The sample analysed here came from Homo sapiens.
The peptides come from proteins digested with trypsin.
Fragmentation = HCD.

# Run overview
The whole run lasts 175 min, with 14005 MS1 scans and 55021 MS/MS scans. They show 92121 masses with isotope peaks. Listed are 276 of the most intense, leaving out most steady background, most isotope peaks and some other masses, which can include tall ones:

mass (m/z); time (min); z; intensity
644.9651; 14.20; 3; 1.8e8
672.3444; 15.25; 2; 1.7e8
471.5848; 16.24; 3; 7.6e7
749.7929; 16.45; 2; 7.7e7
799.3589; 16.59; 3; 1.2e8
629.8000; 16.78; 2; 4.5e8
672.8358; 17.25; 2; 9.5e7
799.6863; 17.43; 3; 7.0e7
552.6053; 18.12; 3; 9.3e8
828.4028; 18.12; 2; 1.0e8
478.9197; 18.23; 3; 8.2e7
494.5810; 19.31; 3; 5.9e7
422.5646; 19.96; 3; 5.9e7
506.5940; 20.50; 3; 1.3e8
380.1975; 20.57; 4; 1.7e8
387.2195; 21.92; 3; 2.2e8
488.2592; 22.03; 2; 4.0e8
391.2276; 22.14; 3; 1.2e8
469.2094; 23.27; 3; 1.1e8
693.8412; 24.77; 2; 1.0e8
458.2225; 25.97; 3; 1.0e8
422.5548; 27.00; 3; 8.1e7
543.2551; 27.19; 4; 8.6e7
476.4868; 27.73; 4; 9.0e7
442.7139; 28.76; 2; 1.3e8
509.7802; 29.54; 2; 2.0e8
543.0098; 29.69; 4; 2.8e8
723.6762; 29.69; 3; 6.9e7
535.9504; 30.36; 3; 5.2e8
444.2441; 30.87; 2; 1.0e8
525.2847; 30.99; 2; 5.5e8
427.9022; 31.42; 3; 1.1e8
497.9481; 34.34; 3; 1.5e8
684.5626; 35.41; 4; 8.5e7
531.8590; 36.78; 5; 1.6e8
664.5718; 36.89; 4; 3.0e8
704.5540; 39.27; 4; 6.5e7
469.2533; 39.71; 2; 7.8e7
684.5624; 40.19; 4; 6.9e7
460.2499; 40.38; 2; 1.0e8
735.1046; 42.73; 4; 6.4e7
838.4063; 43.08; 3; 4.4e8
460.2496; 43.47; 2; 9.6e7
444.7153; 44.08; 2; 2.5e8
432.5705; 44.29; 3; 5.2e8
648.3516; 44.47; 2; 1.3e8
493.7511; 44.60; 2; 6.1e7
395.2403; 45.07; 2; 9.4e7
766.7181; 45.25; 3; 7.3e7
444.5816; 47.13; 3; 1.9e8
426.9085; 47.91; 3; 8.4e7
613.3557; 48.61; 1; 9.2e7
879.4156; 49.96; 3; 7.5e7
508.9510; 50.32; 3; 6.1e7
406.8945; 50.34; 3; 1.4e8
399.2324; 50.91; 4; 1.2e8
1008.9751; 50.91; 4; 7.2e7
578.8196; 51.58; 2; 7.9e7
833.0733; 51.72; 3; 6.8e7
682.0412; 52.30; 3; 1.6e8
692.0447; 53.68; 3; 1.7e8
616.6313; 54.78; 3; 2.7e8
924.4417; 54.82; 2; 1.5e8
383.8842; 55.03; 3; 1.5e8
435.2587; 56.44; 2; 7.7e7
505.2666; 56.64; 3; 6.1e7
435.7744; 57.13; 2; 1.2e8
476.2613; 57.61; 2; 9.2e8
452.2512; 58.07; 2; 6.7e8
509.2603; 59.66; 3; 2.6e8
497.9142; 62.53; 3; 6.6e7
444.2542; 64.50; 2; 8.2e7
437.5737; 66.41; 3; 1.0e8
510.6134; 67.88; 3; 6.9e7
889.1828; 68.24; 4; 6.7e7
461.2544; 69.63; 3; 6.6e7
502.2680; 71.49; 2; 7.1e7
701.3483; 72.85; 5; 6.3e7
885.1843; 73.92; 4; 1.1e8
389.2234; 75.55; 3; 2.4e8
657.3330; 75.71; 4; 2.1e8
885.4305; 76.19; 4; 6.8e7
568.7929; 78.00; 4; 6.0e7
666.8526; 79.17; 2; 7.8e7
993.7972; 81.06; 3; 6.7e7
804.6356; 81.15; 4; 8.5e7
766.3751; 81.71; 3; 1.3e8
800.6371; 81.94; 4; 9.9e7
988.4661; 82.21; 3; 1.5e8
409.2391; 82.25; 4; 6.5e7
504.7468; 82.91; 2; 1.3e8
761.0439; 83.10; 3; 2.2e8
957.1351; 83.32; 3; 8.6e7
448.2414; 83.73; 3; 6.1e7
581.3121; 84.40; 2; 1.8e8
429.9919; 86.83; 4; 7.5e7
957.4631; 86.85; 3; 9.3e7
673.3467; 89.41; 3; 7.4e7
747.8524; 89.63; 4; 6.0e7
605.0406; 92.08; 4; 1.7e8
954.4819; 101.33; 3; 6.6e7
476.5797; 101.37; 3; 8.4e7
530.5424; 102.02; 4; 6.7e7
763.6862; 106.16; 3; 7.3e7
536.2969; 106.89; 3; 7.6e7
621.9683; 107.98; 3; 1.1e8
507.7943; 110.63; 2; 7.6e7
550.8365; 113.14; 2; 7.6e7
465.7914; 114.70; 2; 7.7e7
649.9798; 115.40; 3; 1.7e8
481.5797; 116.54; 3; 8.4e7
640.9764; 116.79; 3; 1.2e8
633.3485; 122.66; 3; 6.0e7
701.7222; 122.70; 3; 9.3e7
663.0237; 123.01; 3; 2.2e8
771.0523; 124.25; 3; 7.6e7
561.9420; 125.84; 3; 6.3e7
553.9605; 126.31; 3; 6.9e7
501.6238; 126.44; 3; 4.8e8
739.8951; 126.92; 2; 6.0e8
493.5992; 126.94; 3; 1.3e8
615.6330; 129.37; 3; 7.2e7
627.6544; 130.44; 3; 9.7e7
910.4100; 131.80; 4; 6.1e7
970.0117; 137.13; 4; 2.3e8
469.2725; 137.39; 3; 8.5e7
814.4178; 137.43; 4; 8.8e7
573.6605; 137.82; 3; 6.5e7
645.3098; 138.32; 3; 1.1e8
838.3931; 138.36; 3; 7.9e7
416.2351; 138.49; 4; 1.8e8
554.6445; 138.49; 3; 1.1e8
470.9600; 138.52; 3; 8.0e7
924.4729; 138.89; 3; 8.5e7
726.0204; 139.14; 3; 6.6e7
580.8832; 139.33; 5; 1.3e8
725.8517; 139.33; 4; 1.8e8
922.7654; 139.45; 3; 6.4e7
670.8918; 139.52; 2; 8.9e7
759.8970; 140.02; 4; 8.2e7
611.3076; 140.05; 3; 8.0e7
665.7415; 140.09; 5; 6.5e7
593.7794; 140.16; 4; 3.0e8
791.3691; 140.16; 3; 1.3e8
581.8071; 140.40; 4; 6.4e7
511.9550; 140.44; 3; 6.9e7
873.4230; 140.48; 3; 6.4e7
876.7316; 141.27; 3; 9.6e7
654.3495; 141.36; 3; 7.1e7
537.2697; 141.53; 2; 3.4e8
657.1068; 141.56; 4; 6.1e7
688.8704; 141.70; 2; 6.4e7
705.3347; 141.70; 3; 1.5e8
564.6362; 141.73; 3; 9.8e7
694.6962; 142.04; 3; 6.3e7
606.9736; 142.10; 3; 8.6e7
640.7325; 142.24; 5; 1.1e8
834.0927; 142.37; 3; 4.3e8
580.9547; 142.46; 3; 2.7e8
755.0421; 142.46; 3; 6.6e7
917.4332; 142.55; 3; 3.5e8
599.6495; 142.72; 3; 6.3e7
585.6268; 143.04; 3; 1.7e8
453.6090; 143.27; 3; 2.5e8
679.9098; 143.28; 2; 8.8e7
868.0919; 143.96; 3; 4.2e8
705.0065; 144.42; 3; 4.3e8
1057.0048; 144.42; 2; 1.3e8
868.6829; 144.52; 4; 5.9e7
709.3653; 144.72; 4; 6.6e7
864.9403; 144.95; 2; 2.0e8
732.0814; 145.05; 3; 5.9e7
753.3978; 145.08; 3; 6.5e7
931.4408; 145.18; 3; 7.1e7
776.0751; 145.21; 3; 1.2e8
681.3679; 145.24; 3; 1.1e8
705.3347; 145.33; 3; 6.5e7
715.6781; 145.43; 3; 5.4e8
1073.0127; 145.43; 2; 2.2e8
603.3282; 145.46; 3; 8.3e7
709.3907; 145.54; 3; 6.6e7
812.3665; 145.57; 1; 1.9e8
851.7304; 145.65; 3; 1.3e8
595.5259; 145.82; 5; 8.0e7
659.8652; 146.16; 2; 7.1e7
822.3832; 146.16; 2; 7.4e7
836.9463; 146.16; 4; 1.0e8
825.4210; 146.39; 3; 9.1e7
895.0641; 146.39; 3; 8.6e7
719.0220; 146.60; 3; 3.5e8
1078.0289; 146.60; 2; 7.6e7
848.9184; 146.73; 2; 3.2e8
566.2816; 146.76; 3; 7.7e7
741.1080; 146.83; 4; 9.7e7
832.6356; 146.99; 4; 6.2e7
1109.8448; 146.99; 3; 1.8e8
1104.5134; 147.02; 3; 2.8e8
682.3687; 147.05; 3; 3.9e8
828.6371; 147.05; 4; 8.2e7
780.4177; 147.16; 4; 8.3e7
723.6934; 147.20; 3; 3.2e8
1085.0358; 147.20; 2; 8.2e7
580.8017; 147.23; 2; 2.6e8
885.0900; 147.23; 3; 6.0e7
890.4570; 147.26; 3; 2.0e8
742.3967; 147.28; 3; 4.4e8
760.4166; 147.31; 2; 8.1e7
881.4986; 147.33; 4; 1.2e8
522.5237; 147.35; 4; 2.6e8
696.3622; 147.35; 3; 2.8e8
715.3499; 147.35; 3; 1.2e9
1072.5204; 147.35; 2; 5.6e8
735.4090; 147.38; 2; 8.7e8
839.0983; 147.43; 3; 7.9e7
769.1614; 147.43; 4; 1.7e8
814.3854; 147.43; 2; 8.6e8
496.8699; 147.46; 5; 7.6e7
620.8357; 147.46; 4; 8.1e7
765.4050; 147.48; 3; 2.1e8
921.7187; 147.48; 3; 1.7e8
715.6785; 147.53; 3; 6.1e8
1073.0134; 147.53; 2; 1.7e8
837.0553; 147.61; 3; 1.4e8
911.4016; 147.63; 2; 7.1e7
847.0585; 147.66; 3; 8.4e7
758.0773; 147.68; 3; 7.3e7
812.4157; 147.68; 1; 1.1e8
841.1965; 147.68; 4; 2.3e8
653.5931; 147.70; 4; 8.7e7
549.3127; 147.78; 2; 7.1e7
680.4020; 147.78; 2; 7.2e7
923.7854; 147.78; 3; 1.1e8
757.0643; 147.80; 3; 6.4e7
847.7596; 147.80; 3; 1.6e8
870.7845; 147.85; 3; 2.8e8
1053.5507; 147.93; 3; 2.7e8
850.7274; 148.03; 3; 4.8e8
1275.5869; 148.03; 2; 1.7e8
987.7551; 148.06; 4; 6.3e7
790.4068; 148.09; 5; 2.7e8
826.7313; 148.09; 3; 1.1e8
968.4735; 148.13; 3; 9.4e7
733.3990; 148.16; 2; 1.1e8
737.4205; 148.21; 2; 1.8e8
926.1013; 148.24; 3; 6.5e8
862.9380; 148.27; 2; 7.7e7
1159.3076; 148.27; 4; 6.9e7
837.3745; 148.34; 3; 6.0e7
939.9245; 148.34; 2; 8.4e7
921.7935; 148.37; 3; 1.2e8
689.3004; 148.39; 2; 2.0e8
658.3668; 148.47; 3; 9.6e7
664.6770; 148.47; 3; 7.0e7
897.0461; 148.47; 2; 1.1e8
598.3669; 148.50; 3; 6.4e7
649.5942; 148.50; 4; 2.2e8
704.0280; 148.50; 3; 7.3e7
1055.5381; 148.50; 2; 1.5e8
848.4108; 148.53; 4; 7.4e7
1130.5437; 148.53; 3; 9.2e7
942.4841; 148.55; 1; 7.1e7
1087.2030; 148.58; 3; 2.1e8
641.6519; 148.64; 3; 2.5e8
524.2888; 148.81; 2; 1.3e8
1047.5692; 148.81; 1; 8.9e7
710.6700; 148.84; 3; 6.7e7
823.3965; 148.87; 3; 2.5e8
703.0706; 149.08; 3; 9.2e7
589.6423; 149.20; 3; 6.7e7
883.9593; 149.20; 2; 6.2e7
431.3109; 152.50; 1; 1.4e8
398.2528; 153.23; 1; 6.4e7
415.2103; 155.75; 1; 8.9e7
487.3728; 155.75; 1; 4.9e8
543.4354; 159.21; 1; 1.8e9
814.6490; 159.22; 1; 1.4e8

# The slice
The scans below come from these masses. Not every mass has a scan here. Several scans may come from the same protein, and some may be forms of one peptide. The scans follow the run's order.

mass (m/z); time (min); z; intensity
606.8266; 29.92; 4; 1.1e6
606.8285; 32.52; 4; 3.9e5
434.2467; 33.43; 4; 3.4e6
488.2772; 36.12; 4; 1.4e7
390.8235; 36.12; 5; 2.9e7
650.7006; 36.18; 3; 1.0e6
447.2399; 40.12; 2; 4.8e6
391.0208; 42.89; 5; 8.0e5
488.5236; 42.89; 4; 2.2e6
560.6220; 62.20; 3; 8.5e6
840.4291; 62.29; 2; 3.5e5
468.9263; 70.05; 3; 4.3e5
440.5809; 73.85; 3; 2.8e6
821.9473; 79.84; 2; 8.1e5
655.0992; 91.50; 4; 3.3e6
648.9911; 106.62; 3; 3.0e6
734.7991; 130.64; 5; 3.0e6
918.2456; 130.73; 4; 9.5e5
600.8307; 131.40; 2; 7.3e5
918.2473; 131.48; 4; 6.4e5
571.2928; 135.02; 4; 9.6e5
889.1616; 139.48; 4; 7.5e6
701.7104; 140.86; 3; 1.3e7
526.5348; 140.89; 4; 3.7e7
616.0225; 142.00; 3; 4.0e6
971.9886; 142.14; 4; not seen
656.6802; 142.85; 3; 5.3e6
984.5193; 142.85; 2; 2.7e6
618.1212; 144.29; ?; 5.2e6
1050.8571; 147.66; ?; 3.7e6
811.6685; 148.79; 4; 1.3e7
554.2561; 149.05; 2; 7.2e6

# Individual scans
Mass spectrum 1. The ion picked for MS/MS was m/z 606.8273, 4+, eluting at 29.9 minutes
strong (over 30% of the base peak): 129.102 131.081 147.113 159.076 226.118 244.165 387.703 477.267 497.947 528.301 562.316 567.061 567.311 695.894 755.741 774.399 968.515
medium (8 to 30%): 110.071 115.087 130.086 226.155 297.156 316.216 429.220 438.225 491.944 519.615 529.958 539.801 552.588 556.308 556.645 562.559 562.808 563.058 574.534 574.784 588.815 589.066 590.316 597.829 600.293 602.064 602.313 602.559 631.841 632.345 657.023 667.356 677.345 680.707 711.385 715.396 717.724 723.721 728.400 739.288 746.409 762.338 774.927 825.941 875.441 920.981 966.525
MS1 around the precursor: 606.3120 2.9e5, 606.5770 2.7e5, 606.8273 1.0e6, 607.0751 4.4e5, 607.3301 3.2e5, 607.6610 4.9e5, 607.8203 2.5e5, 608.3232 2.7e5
Fragment annotation: y1-H2O (129.102), y1-NH3 (130.086), a2 (131.081), y1 (147.113), b2 (159.076), int. PQA (297.156), y7++ (387.703), y8-H2O++ (429.220), y8++ (438.225), y21++++ (567.061), y21++++ 13C (567.311), y22++++ (588.815), y22++++ 13C (589.066), y5 (590.316), precursor-NH3++++ (602.313), precursor-NH3++++ 13C (602.559), y18+++ (657.023), b13++ (667.356), y6 (677.345), y19+++ (680.707), y21+++ (755.741), y7 (774.399), b15++ (774.927), y8 (875.441), y17++ (920.981)
Possible identities: {"ASPQAKPLRASEPSKTPSSVQEK picked at isotope +1": "90%"}
Protein: Protein bassoon (BSN, Q9UPA5)

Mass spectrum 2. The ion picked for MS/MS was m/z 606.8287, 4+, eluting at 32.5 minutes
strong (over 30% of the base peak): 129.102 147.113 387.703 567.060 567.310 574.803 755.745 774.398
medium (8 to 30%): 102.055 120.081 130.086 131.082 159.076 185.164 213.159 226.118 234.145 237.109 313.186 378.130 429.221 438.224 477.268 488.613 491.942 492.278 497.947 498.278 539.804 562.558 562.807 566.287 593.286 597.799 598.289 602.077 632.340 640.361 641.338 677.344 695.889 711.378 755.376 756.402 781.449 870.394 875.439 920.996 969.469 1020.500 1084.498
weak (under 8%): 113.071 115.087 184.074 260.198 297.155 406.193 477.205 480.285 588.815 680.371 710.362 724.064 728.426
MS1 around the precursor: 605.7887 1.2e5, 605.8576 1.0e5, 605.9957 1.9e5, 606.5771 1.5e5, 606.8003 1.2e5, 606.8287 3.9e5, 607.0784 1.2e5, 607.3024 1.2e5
Fragment annotation: E immonium (102.055), y1-H2O (129.102), y1-NH3 (130.086), a2 (131.082), y1 (147.113), b2 (159.076), int. PQA (297.155), int. PSK (313.186), y7++ (387.703), y8-H2O++ (429.221), y8++ (438.224), b6-NH3 (566.287), y21++++ (567.060), y21++++ 13C (567.310), y22++++ (588.815), precursor-H2O++++ (602.077), y6 (677.344), b7 (680.371), y21+++ (755.745), y7 (774.398), y8 (875.439), y17++ (920.996)
Possible identities: {"ASPQAKPLRASEPSKTPSSVQEK picked at isotope +1": "90%"}
Protein: Protein bassoon (BSN, Q9UPA5)

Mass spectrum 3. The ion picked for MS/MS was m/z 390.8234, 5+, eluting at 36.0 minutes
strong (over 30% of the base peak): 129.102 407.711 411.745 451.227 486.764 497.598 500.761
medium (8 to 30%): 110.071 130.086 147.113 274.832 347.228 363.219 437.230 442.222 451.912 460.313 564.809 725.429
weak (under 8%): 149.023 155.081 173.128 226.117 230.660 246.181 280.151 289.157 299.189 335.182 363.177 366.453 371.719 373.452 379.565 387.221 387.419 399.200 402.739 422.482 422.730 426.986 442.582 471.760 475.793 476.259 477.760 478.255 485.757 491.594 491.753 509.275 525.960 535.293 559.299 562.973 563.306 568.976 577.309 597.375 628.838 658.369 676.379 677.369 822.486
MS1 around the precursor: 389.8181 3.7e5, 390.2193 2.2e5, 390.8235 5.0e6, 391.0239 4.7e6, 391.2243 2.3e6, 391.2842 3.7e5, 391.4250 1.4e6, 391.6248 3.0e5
Fragment annotation: H immonium (110.071), y1-H2O (129.102), y1-NH3 (130.086), y1 (147.113), int. PG (155.081), int. PGA (226.117), y4++ (230.660), y2 (246.181), y8+++ (274.832), y5++ (299.189), y3 (347.228), int. PGAH (363.177), y7++ (363.219), y11+++ (379.565), precursor-H2O^5 (387.221), precursor-NH3^5 (387.419), b7-NH3++ (399.200), y8-H2O++ (402.739), b7++ (407.711), y8++ (411.745), b8-H2O++ (442.222), b8++ (451.227), b13+++ (451.912), y4 (460.313), y9++ (475.793), int. PGAHL (476.259), b9-H2O++ (491.753), b14+++ (497.598), b9++ (500.761), b15+++ (535.293), b10++ (564.809), b16+++ (568.976), int. PGAHLT (577.309), y5 (597.375), b13++ (677.369), y7 (725.429), y8 (822.486)
Possible identities: {"RAVSREDSVKPGAHLTVK": "99%"}
Protein: Heterogeneous nuclear ribonucleoprotein A3 (HNRNPA3, P51991)

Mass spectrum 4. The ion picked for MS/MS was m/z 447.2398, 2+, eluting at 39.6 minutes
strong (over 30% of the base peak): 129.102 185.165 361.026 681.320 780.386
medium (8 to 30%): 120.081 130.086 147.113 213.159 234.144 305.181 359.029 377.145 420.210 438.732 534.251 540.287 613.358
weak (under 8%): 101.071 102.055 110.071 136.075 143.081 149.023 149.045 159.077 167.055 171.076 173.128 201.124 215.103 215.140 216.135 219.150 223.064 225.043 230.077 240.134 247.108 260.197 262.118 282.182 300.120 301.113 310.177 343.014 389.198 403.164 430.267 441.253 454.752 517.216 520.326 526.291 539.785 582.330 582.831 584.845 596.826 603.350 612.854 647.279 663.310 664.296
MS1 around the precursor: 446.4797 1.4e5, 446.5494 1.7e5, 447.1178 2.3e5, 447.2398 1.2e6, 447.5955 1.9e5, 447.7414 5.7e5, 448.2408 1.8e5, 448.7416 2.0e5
Fragment annotation: F immonium (120.081), y1-H2O (129.102), y1-NH3 (130.086), y1 (147.113), int. AS (159.077), a2 (185.165), b2 (213.159), y2-H2O (216.135), int. ND (230.077), y2 (234.144), int. FN (262.118), int. NDA (301.113), y3 (305.181), int. FND (377.145), y4 (420.210), y5 (534.251), y6-H2O (663.310), y6-NH3 (664.296), y6 (681.320), y7 (780.386)
Possible identities: {"IVFNDASK": "99%"}
Protein: Protein bassoon (BSN, Q9UPA5)

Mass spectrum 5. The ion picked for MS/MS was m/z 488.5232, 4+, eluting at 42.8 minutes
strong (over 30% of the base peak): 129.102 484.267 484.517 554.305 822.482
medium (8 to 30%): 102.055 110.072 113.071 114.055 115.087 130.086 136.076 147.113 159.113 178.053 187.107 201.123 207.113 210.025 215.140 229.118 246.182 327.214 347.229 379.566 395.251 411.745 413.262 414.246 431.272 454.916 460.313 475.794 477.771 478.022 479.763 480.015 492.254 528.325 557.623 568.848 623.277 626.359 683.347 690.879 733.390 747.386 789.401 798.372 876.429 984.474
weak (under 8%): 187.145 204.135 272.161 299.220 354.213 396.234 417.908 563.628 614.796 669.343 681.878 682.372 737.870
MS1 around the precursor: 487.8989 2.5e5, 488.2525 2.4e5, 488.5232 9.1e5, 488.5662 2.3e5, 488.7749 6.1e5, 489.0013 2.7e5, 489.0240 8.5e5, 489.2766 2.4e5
Compared with scan 3, this peptide measures about 0.98 Da heavier. Recurring here: scan 3's y1, y2, y3, y4, y8, y8++, y9++ and y11+++.
Fragment annotation: E immonium (102.055), H immonium (110.072), y1-H2O (129.102), y1-NH3 (130.086), y1 (147.113), int. VS-CO (159.113), int. VS (187.107), int. LT-CO (187.145), int. TV (201.123), int. LT (215.140), y2 (246.182), a3 (299.220), b3 (327.214), y3 (347.229), y7-H2O++ (354.213), y11+++ (379.566), b4-H2O (396.234), y8++ (411.745), b4 (414.246), y12+++ (417.908), y4 (460.313), y9++ (475.794), precursor-NH3++++ (484.267), precursor-NH3++++ 13C (484.517), b9-H2O++ (492.254), b5-NH3 (554.305), y11++ (568.848), y12++ (626.359), b13-NH3++ (669.343), y13-H2O++ (681.878), b6-NH3 (683.347), y13++ (690.879), b14-NH3++ (737.870), b7-NH3 (798.372), y8 (822.482), b9-NH3 (984.474)
Possible identities: {"RAVSR(+0.98)EDSVKPGAHLTVK": "90%"}
Protein: Heterogeneous nuclear ribonucleoprotein A3 (HNRNPA3, P51991)

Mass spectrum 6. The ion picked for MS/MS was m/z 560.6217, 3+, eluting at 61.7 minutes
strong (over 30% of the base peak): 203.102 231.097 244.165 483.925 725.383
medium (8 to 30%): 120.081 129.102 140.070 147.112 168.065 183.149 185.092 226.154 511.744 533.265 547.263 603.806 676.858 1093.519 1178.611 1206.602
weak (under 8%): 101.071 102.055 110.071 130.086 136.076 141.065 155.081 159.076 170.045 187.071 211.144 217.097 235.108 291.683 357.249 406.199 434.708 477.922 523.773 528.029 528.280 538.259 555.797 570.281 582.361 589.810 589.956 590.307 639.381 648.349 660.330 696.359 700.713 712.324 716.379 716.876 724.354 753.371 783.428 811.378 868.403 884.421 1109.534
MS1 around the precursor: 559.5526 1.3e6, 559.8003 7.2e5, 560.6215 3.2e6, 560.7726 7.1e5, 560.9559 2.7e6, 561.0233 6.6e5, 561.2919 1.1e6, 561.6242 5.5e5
Fragment annotation: E immonium (102.055), y1-H2O (129.102), y1-NH3 (130.086), y1 (147.112), int. PG (155.081), int. LP-CO (183.149), a2 (203.102), int. LP (211.144), y2-H2O (226.154), b2 (231.097), y2 (244.165), y6++ (291.683), y3 (357.249), y16+++ (483.925), int. PGARMG (570.281), y6 (582.361), y7 (639.381), y14++ (648.349), y15++ (676.858), y16-H2O++ (716.379), y16-NH3++ (716.876), y16++ (725.383), y9 (783.428)
Possible identities: {"TEPGARMGPGSGPGALPK": "99%"}
Protein: Protein bassoon (BSN, Q9UPA5)

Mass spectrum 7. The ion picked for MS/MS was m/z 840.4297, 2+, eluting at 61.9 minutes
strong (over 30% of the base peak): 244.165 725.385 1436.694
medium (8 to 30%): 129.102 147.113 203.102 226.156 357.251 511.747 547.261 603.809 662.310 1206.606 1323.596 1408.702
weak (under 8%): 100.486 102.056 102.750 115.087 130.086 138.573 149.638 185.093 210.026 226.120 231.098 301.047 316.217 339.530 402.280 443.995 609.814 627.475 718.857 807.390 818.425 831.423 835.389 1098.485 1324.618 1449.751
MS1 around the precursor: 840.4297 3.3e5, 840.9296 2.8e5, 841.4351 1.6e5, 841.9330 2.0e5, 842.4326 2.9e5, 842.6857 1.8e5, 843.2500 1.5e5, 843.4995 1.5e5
Same neutral mass as scan 6, at another charge and at about the same time. The peaks in common include that scan's b2, y1, y2, y3 and y16++.
Fragment annotation: E immonium (102.056), y1-H2O (129.102), y1-NH3 (130.086), y1 (147.113), a2 (203.102), int. PGA (226.120), y2-H2O (226.156), b2 (231.098), y2 (244.165), y3 (357.251), b15++ (662.310), b16++ (718.857), y16++ (725.385), precursor-H2O++ (831.423), b12 (1098.485), b15 (1323.596), a16 (1408.702), b16 (1436.694), y16 (1449.751)
Possible identities: {"TEPGARMGPGSGPGALPK": "90%"}
Protein: Protein bassoon (BSN, Q9UPA5)

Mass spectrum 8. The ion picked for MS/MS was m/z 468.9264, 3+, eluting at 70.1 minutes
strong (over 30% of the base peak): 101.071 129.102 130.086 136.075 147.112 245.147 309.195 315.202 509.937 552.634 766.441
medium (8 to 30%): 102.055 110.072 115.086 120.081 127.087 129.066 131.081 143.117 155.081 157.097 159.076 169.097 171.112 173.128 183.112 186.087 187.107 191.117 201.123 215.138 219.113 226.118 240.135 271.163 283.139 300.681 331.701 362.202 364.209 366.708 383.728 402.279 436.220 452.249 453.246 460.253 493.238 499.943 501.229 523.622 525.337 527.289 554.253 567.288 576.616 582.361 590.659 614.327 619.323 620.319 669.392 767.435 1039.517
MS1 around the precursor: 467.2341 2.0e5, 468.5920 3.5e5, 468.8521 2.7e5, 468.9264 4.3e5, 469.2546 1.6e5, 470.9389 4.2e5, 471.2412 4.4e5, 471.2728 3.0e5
Fragment annotation: Q immonium (101.071), a2 (127.087), y1-H2O (129.102), y1-NH3 (130.086), y1 (147.112), b2 (155.081), y2-NH3 (201.123), b3 (283.139), y3 (315.202), y8++ (383.728), b5-NH3 (436.220), int. PSGPL (452.249), b5 (453.246), b6-NH3 (493.238), y5 (525.337), y6 (582.361), b7-H2O (620.319), y7 (669.392), y8 (766.441)
Possible identities: {"GPQGLGQPSGPLPAK picked at isotope +1": "99%"}
Protein: Protein bassoon (BSN, Q9UPA5)

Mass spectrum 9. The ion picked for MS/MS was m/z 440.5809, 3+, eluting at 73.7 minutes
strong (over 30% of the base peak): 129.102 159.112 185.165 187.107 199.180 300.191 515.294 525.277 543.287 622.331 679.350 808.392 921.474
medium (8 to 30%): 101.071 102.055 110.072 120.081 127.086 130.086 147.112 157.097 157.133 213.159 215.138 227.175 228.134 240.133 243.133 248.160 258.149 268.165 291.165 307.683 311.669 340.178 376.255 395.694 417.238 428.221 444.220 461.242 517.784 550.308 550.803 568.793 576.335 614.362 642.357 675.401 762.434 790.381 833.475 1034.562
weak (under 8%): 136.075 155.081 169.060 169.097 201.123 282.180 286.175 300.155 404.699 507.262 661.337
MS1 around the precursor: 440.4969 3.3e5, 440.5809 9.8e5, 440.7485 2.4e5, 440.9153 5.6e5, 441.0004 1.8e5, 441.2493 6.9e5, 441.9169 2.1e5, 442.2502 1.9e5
Fragment annotation: E immonium (102.055), H immonium (110.072), int. GP-CO (127.086), y1-H2O (129.102), y1-NH3 (130.086), y1 (147.112), int. GP (155.081), a2 (159.112), b2-H2O (169.097), int. VL-CO (185.165), b2 (187.107), int. LL-CO (199.180), int. VL (213.159), int. LE-CO (215.138), int. LL (227.175), int. LE (243.133), b3-H2O (268.165), int. SVL-H2O (282.180), b3 (286.175), y3 (291.165), int. LEG (300.155), int. SVL (300.191), y6++ (311.669), y7++ (340.178), y8-H2O++ (395.694), y8++ (404.699), y4 (428.221), y9++ (461.242), y5-H2O (507.262), b10++ (515.294), y10++ (517.784), y5 (525.277), y6 (622.331), y7-H2O (661.337), y7 (679.350), y8-H2O (790.381), y8 (808.392), y9 (921.474), y10 (1034.562)
Possible identities: {"VSVLLEGPPHSGK": "99%"}
Protein: Vesicle-fusing ATPase (NSF, P46459)

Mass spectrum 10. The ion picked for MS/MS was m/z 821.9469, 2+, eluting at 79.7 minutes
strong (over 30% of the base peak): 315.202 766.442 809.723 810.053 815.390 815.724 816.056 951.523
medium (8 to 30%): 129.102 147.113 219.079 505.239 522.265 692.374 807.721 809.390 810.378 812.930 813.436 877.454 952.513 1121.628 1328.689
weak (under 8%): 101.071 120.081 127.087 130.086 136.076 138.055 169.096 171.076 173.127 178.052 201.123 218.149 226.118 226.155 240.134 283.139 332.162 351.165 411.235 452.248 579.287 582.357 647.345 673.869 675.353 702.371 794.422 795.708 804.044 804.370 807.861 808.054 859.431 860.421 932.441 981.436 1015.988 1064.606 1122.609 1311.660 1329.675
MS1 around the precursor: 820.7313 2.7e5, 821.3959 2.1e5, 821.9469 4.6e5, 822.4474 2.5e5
Fragment annotation: Q immonium (101.071), y1-H2O (129.102), y1-NH3 (130.086), y1 (147.113), y2-NH3 (201.123), y2 (218.149), b2 (240.134), int. GPQ (283.139), y3 (315.202), int. KGPQ (411.235), int. PSGPL (452.248), b5-NH3 (505.239), b5 (522.265), b6 (579.287), y6 (582.357), y14++ (673.869), b7 (692.374), y8 (766.442), precursor-NH3++ (813.436), b9-NH3 (860.421), b9 (877.454), y10 (951.523), y11 (1064.606), y12 (1121.628), b14-NH3 (1311.660), b14 (1328.689)
Possible identities: {"(-17.03)-QKGPQGLGQPSGPLPAK": "99%"}
Protein: Protein bassoon (BSN, Q9UPA5)

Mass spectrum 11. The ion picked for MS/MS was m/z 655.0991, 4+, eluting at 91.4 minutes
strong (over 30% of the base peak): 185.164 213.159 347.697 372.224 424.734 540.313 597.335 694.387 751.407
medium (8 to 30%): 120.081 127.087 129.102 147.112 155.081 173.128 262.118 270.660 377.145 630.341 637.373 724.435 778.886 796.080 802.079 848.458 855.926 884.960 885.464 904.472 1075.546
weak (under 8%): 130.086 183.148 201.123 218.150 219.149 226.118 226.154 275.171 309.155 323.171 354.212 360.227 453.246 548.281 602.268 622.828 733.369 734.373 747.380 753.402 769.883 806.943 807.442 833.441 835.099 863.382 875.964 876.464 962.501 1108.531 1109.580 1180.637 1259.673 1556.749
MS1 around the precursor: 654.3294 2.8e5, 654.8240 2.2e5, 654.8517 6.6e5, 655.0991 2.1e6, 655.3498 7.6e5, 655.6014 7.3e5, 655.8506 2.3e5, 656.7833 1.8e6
Fragment annotation: F immonium (120.081), int. GP-CO (127.087), y1-H2O (129.102), y1-NH3 (130.086), y1 (147.112), int. GP (155.081), a2 (185.164), y2-NH3 (201.123), b2 (213.159), y2 (218.150), int. AGP (226.118), int. PK (226.154), int. FN (262.118), y6++ (270.660), y3 (275.171), int. GPGP (309.155), int. PGPA (323.171), y8++ (347.697), y4-H2O (354.212), b3 (360.227), y4 (372.224), int. FND (377.145), y10++ (424.734), y11++ (453.246), y6 (540.313), y7 (597.335), y15++ (630.341), y8 (694.387), y9 (751.407), y26+++ (802.079), y19++ (806.943), y19++ 13C (807.442), y27+++ (835.099), y10 (848.458), b18-H2O++ (875.964), b18-H2O++ 13C (876.464), b18++ (884.960), b18++ 13C (885.464), b10 (1075.546), y15 (1259.673)
Possible identities: {"IVFNDASKEAGPKPLGSGPGPGPAPGAK picked at isotope +1": "98%"}
Protein: Protein bassoon (BSN, Q9UPA5)

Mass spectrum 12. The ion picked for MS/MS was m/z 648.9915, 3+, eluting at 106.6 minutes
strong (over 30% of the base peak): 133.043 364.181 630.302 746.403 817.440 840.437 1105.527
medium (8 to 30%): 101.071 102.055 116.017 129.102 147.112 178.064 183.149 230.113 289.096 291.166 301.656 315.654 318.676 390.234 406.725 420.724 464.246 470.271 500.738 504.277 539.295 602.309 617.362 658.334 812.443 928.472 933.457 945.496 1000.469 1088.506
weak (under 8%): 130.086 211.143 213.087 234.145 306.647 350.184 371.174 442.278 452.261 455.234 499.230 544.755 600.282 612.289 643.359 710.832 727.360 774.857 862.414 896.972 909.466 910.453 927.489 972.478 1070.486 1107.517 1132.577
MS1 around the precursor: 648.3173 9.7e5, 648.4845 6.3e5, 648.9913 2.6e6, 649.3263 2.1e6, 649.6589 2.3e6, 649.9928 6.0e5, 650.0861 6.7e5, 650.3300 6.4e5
Fragment annotation: Q immonium (101.071), a1 (102.055), y1-H2O (129.102), y1-NH3 (130.086), C(cam) immonium (133.043), y1 (147.112), int. PL-CO (183.149), int. PL (211.143), y2 (234.145), int. C(+57.02)Q (289.096), y3 (291.166), b5-H2O++ (306.647), b5++ (315.654), b6++ (364.181), int. IC(+57.02)P (371.174), y4 (390.234), b7++ (420.724), a4 (442.278), b4-H2O (452.261), y9-H2O++ (464.246), b4 (470.271), int. PLC(+57.02)Q (499.230), b8++ (500.738), y5 (504.277), y10-NH3++ (544.755), b10++ (600.282), a5 (602.309), b5-H2O (612.289), y6 (617.362), b5 (630.302), y12++ (658.334), b6 (727.360), y7 (746.403), a7 (812.443), y8 (817.440), b7 (840.437), y9-H2O (927.489), y9-NH3 (928.472), y9 (945.496), a8 (972.478), b8 (1000.469), y10-NH3 (1088.506), y10 (1105.527)
Possible identities: {"ERAIC(+57.02)PLC(+57.02)QAELNVGSK": "99%"}
Protein: Protein bassoon (BSN, Q9UPA5)

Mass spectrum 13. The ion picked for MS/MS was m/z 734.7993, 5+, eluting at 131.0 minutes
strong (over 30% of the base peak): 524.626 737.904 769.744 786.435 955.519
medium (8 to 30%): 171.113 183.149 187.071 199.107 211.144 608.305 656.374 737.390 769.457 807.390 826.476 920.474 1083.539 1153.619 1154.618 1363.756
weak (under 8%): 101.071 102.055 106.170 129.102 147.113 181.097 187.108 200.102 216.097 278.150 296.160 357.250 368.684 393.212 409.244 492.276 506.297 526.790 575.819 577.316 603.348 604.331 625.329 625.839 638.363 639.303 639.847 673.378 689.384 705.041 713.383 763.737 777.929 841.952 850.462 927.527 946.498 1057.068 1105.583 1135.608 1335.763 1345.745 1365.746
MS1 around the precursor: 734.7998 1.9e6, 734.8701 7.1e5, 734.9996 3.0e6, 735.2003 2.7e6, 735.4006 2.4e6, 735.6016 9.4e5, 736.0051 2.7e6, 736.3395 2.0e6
Fragment annotation: Q immonium (101.071), E immonium (102.055), y1-H2O (129.102), y1 (147.113), int. LG (171.113), int. PT-H2O (181.097), int. PL-CO (183.149), int. EG (187.071), int. PT (199.107), int. PL (211.144), int. SQ (216.097), int. PTP-H2O (278.150), int. PTP (296.160), y3 (357.250), int. PPPT (393.212), int. PTPL (409.244), y15+++ (492.276), int. PTPLP (506.297), y16+++ (524.626), b10++ (526.790), y11++ (575.819), b11++ (577.316), int. PTPLPP (603.348), int. PPPTSQ (608.305), b12++ (625.839), b6-H2O (638.363), y13++ (639.847), b6 (656.374), b13-H2O++ (673.378), y7 (689.384), y21+++ (705.041), y22+++ (737.390), y15++ (737.904), b7 (769.457), y23+++ (769.744), y16-NH3++ (777.929), y16++ (786.435), b8 (826.476), y17-NH3++ (841.952), y17++ (850.462), a9 (927.527), b9 (955.519), y21++ (1057.068), y22++ (1105.583), b11-H2O (1135.608), b11 (1153.619), b11 13C (1154.618), a13 (1335.763), b13-H2O (1345.745), b13 (1363.756)
Possible identities: {"RLLEGSLGEPTPLPPPTSQQPPVGAPHRASGTSPLK": "99%"}
Protein: Protein bassoon (BSN, Q9UPA5)

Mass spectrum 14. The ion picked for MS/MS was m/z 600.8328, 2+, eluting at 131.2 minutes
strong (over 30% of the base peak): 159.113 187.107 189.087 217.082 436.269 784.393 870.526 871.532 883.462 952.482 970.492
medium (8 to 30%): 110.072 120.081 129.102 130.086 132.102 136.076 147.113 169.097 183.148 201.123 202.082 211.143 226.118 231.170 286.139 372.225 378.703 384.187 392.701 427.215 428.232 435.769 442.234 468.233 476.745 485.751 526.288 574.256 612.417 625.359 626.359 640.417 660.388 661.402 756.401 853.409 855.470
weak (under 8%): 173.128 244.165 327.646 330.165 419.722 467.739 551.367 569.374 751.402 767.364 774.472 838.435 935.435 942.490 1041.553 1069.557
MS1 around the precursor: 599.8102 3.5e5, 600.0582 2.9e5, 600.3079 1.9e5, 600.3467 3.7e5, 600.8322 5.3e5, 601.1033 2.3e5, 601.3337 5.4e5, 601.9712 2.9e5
Fragment annotation: y1 (132.102), b2 (202.082), y2 (231.170), b6-NH3++ (327.646), b7-NH3++ (384.187), b7++ (392.701), b8++ (442.234), b9-H2O++ (476.745), b9++ (485.751), b5 (574.256), a7 (756.401), b7-NH3 (767.364), b7 (784.393), a8 (855.470), b8 (883.462), b9-H2O (952.482), b9 (970.492), b10 (1069.557)
Possible identities: {"NSDRTPLVSVL": "99%"}
Protein: Vesicle-fusing ATPase (NSF, P46459)

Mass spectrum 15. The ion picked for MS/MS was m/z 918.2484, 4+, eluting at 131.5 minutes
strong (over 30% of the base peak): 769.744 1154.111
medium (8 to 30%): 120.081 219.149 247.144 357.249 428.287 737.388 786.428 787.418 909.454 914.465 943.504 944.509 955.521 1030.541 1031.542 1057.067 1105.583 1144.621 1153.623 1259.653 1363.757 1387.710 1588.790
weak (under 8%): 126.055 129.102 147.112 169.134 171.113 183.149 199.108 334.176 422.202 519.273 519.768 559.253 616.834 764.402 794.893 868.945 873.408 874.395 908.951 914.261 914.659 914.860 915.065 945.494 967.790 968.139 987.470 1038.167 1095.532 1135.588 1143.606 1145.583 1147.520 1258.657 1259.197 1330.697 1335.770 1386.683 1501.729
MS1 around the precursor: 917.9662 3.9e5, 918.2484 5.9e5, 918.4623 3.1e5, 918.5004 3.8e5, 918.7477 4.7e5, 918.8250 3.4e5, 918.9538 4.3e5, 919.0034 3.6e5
Same neutral mass as scan 13, at another charge and at about the same time. Shared peaks include scan 13's b13, y1, y3, y16++, y21++, y22++, y22+++ and y23+++.
Fragment annotation: y1-H2O (129.102), y1 (147.112), int. LG (171.113), int. PT (199.108), y3 (357.249), b12-H2O++ (616.834), y22+++ (737.388), y23+++ (769.744), y16++ (786.428), b9 (955.521), y21++ (1057.067), y22++ (1105.583), b11 (1153.623), y23++ (1154.111), a13 (1335.770), b13 (1363.757)
Possible identities: {"RLLEGSLGEPTPLPPPTSQQPPVGAPHRASGTSPLK": "60%"}
Protein: Protein bassoon (BSN, Q9UPA5), if the peptide is right

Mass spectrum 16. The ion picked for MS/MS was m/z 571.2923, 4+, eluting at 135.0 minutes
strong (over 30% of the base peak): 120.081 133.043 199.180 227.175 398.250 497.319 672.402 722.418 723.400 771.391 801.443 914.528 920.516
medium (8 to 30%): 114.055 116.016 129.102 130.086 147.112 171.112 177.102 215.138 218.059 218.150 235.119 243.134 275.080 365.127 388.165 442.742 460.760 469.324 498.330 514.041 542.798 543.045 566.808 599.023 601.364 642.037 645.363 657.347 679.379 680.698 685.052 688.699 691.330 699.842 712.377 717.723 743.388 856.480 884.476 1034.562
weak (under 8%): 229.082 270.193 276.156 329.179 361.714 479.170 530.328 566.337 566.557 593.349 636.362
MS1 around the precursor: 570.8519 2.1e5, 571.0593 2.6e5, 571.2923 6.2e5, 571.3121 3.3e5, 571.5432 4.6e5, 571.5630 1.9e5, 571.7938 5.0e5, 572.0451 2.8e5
Fragment annotation: F immonium (120.081), y1-H2O (129.102), y1-NH3 (130.086), C(cam) immonium (133.043), y1 (147.112), b2 (270.193), y2 (276.156), b5++ (329.179), y6++ (361.714), int. C(+57.02)GF (365.127), int. QVC(+57.02) (388.165), b3 (398.250), b7++ (442.742), y8++ (460.760), a4 (469.324), int. C(+57.02)GFN (479.170), b4 (497.319), b5 (657.347), y12-NH3++ (691.330), y12++ (699.842), y6 (722.418), b6 (771.391), a7 (856.480), b7 (884.476), y8 (920.516), y9 (1034.562)
Possible identities: {"RLQVC(+57.02)NLC(+57.02)GFNPTPHLVEK": "99%"}
Protein: Protein bassoon (BSN, Q9UPA5)

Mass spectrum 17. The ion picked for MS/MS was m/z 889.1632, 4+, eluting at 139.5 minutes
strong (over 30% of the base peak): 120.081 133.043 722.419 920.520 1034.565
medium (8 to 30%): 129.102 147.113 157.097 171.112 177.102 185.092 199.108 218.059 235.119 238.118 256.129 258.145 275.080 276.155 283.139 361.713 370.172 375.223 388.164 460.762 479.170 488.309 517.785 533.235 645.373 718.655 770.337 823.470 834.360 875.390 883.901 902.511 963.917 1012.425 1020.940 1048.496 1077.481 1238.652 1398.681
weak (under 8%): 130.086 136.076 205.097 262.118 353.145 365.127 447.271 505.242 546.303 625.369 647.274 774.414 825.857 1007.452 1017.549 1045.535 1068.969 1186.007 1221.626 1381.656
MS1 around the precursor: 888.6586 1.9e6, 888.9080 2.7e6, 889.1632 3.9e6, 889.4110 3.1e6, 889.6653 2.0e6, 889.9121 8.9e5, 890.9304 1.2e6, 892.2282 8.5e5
Fragment annotation: F immonium (120.081), y1-H2O (129.102), y1-NH3 (130.086), C(cam) immonium (133.043), Y immonium (136.076), y1 (147.113), a2 (157.097), int. PT-CO (171.112), int. GF-CO (177.102), b2 (185.092), int. PT (199.108), int. GF (205.097), int. C(+57.02)G (218.059), int. PH (235.119), b3-H2O (238.118), b3 (256.129), y2-H2O (258.145), int. FN (262.118), int. C(+57.02)N (275.080), y2 (276.155), int. PAN (283.139), b4-NH3 (353.145), y6++ (361.713), int. C(+57.02)GF (365.127), b4 (370.172), y3 (375.223), int. QVC(+57.02) (388.164), int. PHLV (447.271), y8++ (460.762), int. C(+57.02)GFN (479.170), y4 (488.309), a5 (505.242), y9++ (517.785), b5 (533.235), int. PTPHL (546.303), y5 (625.369), int. PTPHLV (645.373), b6 (647.274), y6 (722.419), b13++ (770.337), y7 (823.470), b14-NH3++ (825.857), b14++ (834.360), b15-NH3++ (875.390), b15++ (883.901), y8-H2O (902.511), y8 (920.520), b16++ (963.917), b17-NH3++ (1012.425), b17++ (1020.940), y9 (1034.565), b18-NH3++ (1068.969), b18++ (1077.481), b20++ (1186.007), y11-NH3 (1221.626), y11 (1238.652), y12-NH3 (1381.656), y12 (1398.681)
Possible identities: {"SPANYNTC(+57.02)TTC(+57.02)RLQVC(+57.02)NLC(+57.02)GFNPTPHLVEK picked at isotope +2": "98%"}
Protein: Protein bassoon (BSN, Q9UPA5)

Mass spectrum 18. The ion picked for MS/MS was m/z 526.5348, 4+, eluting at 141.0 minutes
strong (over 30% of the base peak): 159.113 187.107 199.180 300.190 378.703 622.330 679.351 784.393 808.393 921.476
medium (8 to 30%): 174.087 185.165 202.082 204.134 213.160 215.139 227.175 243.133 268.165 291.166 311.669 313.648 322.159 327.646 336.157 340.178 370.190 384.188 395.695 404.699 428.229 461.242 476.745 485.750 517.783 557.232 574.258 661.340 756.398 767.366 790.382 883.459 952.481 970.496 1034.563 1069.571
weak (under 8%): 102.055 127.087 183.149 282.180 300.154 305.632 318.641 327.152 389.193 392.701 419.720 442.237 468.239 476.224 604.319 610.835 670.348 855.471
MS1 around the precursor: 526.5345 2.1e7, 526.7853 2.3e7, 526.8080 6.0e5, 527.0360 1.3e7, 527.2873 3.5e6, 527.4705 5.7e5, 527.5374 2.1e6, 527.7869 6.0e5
Relative to scan 9, the neutral mass is about 783.39 Da heavier. Shared peaks include scan 9's y7, y7++, y8, y8++, y9, y9++, y10 and y10++. Shifted by that mass: that scan's b2 to 970.496 (b9 here), b3 to 1069.571 (b10 here).
Fragment annotation: E immonium (102.055), a2 (174.087), int. LV-CO (185.165), y2-NH3 (187.107), int. LL-CO (199.180), b2 (202.082), y2 (204.134), int. LV (213.160), int. LE-CO (215.139), int. LL (227.175), int. LE (243.133), int. LVS-H2O (282.180), y3 (291.166), int. LEG (300.154), int. LVS (300.190), y6++ (311.669), b6-H2O++ (327.152), b6-NH3++ (327.646), b6++ (336.157), y7++ (340.178), b7-NH3++ (384.188), int. GPPH (389.193), b7++ (392.701), y8-H2O++ (395.695), y8++ (404.699), y4 (428.229), b8++ (442.237), y9++ (461.242), int. PPHSG (476.224), b9-H2O++ (476.745), b9++ (485.750), y10++ (517.783), b5-NH3 (557.232), b5 (574.258), y6-H2O (604.319), y12++ (610.835), y6 (622.330), y7-H2O (661.340), y7 (679.351), a7 (756.398), b7-NH3 (767.366), b7 (784.393), y8-H2O (790.382), y8 (808.393), a8 (855.471), b8 (883.459), y9 (921.476), b9-H2O (952.481), b9 (970.496), y10 (1034.563), b10 (1069.571)
Possible identities: {"NSDRTPLVSVLLEGPPHSGK": "99%"}
Protein: Vesicle-fusing ATPase (NSF, P46459)

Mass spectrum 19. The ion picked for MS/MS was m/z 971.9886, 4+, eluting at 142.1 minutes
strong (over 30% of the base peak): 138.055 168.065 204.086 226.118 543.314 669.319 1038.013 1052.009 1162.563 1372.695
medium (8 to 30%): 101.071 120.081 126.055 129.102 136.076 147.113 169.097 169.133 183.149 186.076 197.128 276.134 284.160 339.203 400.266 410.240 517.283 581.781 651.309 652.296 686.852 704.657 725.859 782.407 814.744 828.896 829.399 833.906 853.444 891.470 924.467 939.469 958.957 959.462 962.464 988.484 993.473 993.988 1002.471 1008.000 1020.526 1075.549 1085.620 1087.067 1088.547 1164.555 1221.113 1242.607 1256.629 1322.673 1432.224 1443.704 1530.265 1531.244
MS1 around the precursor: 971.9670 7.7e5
Fragment annotation: Q immonium (101.071), y1-H2O (129.102), Y immonium (136.076), y1 (147.113), int. PSV (284.160), int. PQI (339.203), int. PQIA (410.240), y4 (517.283), y10++ (581.781), y12++ (686.852), b15-H2O++ (725.859), b17++ (828.896), b17++ 13C (829.399), y16++ (891.470), b19++ (958.957), b19++ 13C (959.462), b20-H2O++ (993.473), b20++ (1002.471), b21++ (1052.009), y10 (1162.563), b23++ (1164.555), b24++ (1221.113), b25++ (1256.629), y12 (1372.695)
Possible identities: {"SGRSPSVSPDRGSTPTSPYSVPQIAPLPSSTLC(+57.02)PIC(+57.02)K picked at isotope +1": "90%"}
Protein: Protein bassoon (BSN, Q9UPA5)

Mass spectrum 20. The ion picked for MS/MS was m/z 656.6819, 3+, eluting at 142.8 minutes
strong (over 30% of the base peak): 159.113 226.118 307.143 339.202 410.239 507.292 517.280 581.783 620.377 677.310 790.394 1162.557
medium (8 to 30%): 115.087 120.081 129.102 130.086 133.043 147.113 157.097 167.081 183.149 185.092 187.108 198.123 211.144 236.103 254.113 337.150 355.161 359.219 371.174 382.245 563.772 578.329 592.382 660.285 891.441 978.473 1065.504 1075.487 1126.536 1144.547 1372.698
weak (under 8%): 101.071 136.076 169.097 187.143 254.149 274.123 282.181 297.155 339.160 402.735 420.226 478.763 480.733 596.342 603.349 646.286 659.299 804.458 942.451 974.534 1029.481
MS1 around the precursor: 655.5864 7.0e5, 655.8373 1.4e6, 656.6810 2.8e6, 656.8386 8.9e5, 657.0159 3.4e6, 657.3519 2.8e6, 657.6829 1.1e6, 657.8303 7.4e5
Fragment annotation: Q immonium (101.071), y1-H2O (129.102), y1-NH3 (130.086), C(cam) immonium (133.043), y1 (147.113), int. PS-CO (157.097), a2 (159.113), int. PS-H2O (167.081), b2-H2O (169.097), int. PL-CO (183.149), int. PS (185.092), b2 (187.108), int. PQ-CO (198.123), int. PL (211.144), int. PQ (226.118), int. LC(+57.02) (274.123), int. IAP (282.181), y2 (307.143), y5++ (339.160), int. PQI (339.202), int. LC(+57.02)P (371.174), int. PQIA (410.239), y3 (420.226), y8-H2O++ (480.733), b5-H2O (507.292), y4 (517.280), b6-H2O (578.329), y10++ (581.783), b6 (596.342), int. PQIAPL (620.377), int. PSSTLC(+57.02) (646.286), y5-NH3 (660.285), y5 (677.310), y6 (790.394), y7 (891.441), y8 (978.473), y9 (1065.504), y10-H2O (1144.547), y10 (1162.557), y12 (1372.698)
Possible identities: {"SVPQIAPLPSSTLC(+57.02)PIC(+57.02)K": "99%"}
Protein: Protein bassoon (BSN, Q9UPA5)

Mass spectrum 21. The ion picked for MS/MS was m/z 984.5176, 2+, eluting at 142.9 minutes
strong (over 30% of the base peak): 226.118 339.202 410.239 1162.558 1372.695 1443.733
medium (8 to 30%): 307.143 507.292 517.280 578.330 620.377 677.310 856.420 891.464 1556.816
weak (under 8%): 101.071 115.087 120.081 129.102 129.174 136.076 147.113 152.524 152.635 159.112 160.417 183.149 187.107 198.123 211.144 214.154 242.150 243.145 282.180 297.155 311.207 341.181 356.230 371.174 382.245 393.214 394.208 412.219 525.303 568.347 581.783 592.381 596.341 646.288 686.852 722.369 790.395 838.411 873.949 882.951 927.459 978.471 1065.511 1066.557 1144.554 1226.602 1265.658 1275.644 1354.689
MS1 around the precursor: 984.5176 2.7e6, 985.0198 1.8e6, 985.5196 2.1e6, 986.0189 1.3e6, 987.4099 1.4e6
The same neutral mass as scan 20, in a different charge state and at about the same time. The peaks in common include scan 20's y4, y5, y6, y8, y9, y10, y10++ and y12.
Fragment annotation: Q immonium (101.071), y1-H2O (129.102), y1 (147.113), a2 (159.112), int. PL-CO (183.149), b2 (187.107), int. PQ-CO (198.123), int. PL (211.144), int. QI-CO (214.154), int. PQ (226.118), int. QI (242.150), int. IAP (282.180), y2 (307.143), int. PQI (339.202), int. LC(+57.02)P (371.174), b4-H2O (394.208), int. PQIA (410.239), b4 (412.219), b5-H2O (507.292), y4 (517.280), b5 (525.303), a6 (568.347), b6-H2O (578.330), y10++ (581.783), b6 (596.341), int. PQIAPL (620.377), int. PSSTLC(+57.02) (646.288), y5 (677.310), y12++ (686.852), y13++ (722.369), y6 (790.395), y16-NH3++ (882.951), y16++ (891.464), y8 (978.471), y9 (1065.511), y10-H2O (1144.554), y10 (1162.558), y11 (1275.644), y12-H2O (1354.689), y12 (1372.695), y13 (1443.733), y14 (1556.816)
Possible identities: {"SVPQIAPLPSSTLC(+57.02)PIC(+57.02)K": "99%"}
Protein: Protein bassoon (BSN, Q9UPA5)

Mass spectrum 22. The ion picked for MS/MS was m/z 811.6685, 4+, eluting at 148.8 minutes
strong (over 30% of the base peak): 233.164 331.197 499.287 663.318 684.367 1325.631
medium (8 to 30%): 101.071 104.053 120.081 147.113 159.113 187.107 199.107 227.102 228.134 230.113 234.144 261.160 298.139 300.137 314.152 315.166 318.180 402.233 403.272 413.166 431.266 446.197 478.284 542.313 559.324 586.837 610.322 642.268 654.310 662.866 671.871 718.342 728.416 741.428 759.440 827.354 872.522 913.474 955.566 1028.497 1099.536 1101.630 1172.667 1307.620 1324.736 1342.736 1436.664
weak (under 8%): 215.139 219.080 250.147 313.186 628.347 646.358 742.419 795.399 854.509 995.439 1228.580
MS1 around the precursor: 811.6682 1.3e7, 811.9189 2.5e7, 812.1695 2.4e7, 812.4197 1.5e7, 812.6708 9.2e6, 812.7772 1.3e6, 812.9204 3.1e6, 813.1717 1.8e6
Fragment annotation: Q immonium (101.071), M immonium (104.053), F immonium (120.081), y1 (147.113), int. SV-CO (159.113), int. SV (187.107), int. PE-CO (199.107), int. LT (215.139), int. MS (219.080), int. PE (227.102), int. VQ (228.134), int. TQ (230.113), a2 (233.164), y2 (234.144), y5++ (250.147), b2 (261.160), int. PEA (298.139), y3-H2O (313.186), int. SVQ (315.166), b3 (318.180), y3 (331.197), y4 (402.233), a4 (403.272), int. PEAD (413.166), b4 (431.266), y5 (499.287), b6 (559.324), y6-NH3 (610.322), b7-H2O (628.347), int. PEADTQ (642.268), b7 (646.358), y13-H2O++ (654.310), y13++ (663.318), y7 (684.367), y14-H2O++ (718.342), b8-H2O (741.428), b8 (759.440), y8-NH3 (795.399), b9-H2O (854.509), b9 (872.522), y9 (913.474), b10-H2O (955.566), y10 (1028.497), y11 (1099.536), b11 (1101.630), b12 (1172.667), y12 (1228.580), y13-H2O (1307.620), y13 (1325.631), b14-H2O (1342.736), y14-NH3 (1436.664)
Possible identities: {"LFGLGASLLTQASTLMSVQPEADTQGQPAPSK": "99%"}
Protein: Protein bassoon (BSN, Q9UPA5)

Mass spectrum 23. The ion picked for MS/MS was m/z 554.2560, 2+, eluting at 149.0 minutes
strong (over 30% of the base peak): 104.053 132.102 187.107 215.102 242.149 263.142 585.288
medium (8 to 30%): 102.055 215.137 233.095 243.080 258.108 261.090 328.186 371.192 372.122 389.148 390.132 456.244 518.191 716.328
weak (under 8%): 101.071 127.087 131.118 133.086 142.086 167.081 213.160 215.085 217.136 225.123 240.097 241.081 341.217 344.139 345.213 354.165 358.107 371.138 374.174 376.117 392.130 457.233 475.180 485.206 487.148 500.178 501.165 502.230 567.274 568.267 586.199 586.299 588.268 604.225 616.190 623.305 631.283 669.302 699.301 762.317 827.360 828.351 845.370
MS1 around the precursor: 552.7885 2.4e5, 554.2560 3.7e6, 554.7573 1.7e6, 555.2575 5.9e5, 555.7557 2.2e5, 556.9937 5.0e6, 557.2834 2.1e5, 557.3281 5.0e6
Fragment annotation: Q immonium (101.071), E immonium (102.055), M immonium (104.053), y1 (132.102), a2 (187.107), int. VL (213.160), b2 (215.102), int. EM-CO (233.095), int. QE-H2O (240.097), int. LQ (242.149), int. EM-H2O (243.080), int. QE (258.108), int. EM (261.090), y2 (263.142), b3 (328.186), int. VLQ (341.217), int. QEM-H2O (371.138), int. LQE (371.192), int. EME-H2O (372.122), y3-H2O (374.174), int. QEM (389.148), int. EME (390.132), int. MEM (392.130), b4 (456.244), int. LQEM (502.230), int. QEME (518.191), b5-H2O (567.274), b5 (585.288), b6-NH3 (699.301), b6 (716.328), y6-H2O (762.317), b7-H2O (827.360), b7-NH3 (828.351), b7 (845.370)
Possible identities: {"DVLQEMEML": "99%"}
Protein: Vesicle-fusing ATPase (NSF, P46459)

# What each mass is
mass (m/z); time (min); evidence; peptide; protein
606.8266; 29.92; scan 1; ASPQAKPLRASEPSKTPSSVQEK picked at isotope +1; BSN
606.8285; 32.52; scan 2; ASPQAKPLRASEPSKTPSSVQEK picked at isotope +1; BSN
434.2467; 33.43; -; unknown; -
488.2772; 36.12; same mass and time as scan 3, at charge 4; RAVSREDSVKPGAHLTVK; HNRNPA3
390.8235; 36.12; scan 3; RAVSREDSVKPGAHLTVK; HNRNPA3
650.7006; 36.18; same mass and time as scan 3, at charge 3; RAVSREDSVKPGAHLTVK; HNRNPA3
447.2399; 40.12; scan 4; IVFNDASK; BSN
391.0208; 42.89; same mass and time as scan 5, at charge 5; RAVSR(+0.98)EDSVKPGAHLTVK; HNRNPA3
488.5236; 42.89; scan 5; RAVSR(+0.98)EDSVKPGAHLTVK; HNRNPA3
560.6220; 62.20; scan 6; TEPGARMGPGSGPGALPK; BSN
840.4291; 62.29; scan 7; TEPGARMGPGSGPGALPK; BSN
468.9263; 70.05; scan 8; GPQGLGQPSGPLPAK picked at isotope +1; BSN
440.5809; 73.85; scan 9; VSVLLEGPPHSGK; NSF
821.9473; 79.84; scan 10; (-17.03)-QKGPQGLGQPSGPLPAK; BSN
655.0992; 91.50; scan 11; IVFNDASKEAGPKPLGSGPGPGPAPGAK picked at isotope +1; BSN
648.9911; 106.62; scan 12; ERAIC(+57.02)PLC(+57.02)QAELNVGSK; BSN
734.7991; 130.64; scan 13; RLLEGSLGEPTPLPPPTSQQPPVGAPHRASGTSPLK; BSN
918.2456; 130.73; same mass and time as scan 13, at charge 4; RLLEGSLGEPTPLPPPTSQQPPVGAPHRASGTSPLK; BSN
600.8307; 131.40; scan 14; NSDRTPLVSVL; NSF
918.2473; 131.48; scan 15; RLLEGSLGEPTPLPPPTSQQPPVGAPHRASGTSPLK (uncertain); BSN, if the peptide is right
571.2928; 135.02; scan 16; RLQVC(+57.02)NLC(+57.02)GFNPTPHLVEK; BSN
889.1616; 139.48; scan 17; SPANYNTC(+57.02)TTC(+57.02)RLQVC(+57.02)NLC(+57.02)GFNPTPHLVEK picked at isotope +2; BSN
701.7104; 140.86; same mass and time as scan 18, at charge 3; NSDRTPLVSVLLEGPPHSGK; NSF
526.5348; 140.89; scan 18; NSDRTPLVSVLLEGPPHSGK; NSF
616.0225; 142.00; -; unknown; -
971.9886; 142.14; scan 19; SGRSPSVSPDRGSTPTSPYSVPQIAPLPSSTLC(+57.02)PIC(+57.02)K picked at isotope +1; BSN
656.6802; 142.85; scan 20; SVPQIAPLPSSTLC(+57.02)PIC(+57.02)K; BSN
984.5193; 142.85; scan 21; SVPQIAPLPSSTLC(+57.02)PIC(+57.02)K; BSN
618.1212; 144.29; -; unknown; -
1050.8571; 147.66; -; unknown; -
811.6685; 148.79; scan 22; LFGLGASLLTQASTLMSVQPEADTQGQPAPSK; BSN
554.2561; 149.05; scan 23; DVLQEMEML; NSF

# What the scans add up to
- Scans 1, 2, 4, 6, 7, 8, 10, 11, 12, 13, 16, 17, 19, 20, 21 and 22: 13 peptides of Protein bassoon (BSN, Q9UPA5). These scans cover residues 138-174, 350-381, 386-431, 461-507, 519-571 and 586-608 of its 3926 residues. Scan 15 may belong here too.
- Scans 9, 14, 18 and 23: 4 peptides of Vesicle-fusing ATPase (NSF, P46459). These scans cover residues 530-549 and 650-658 of its 744 residues.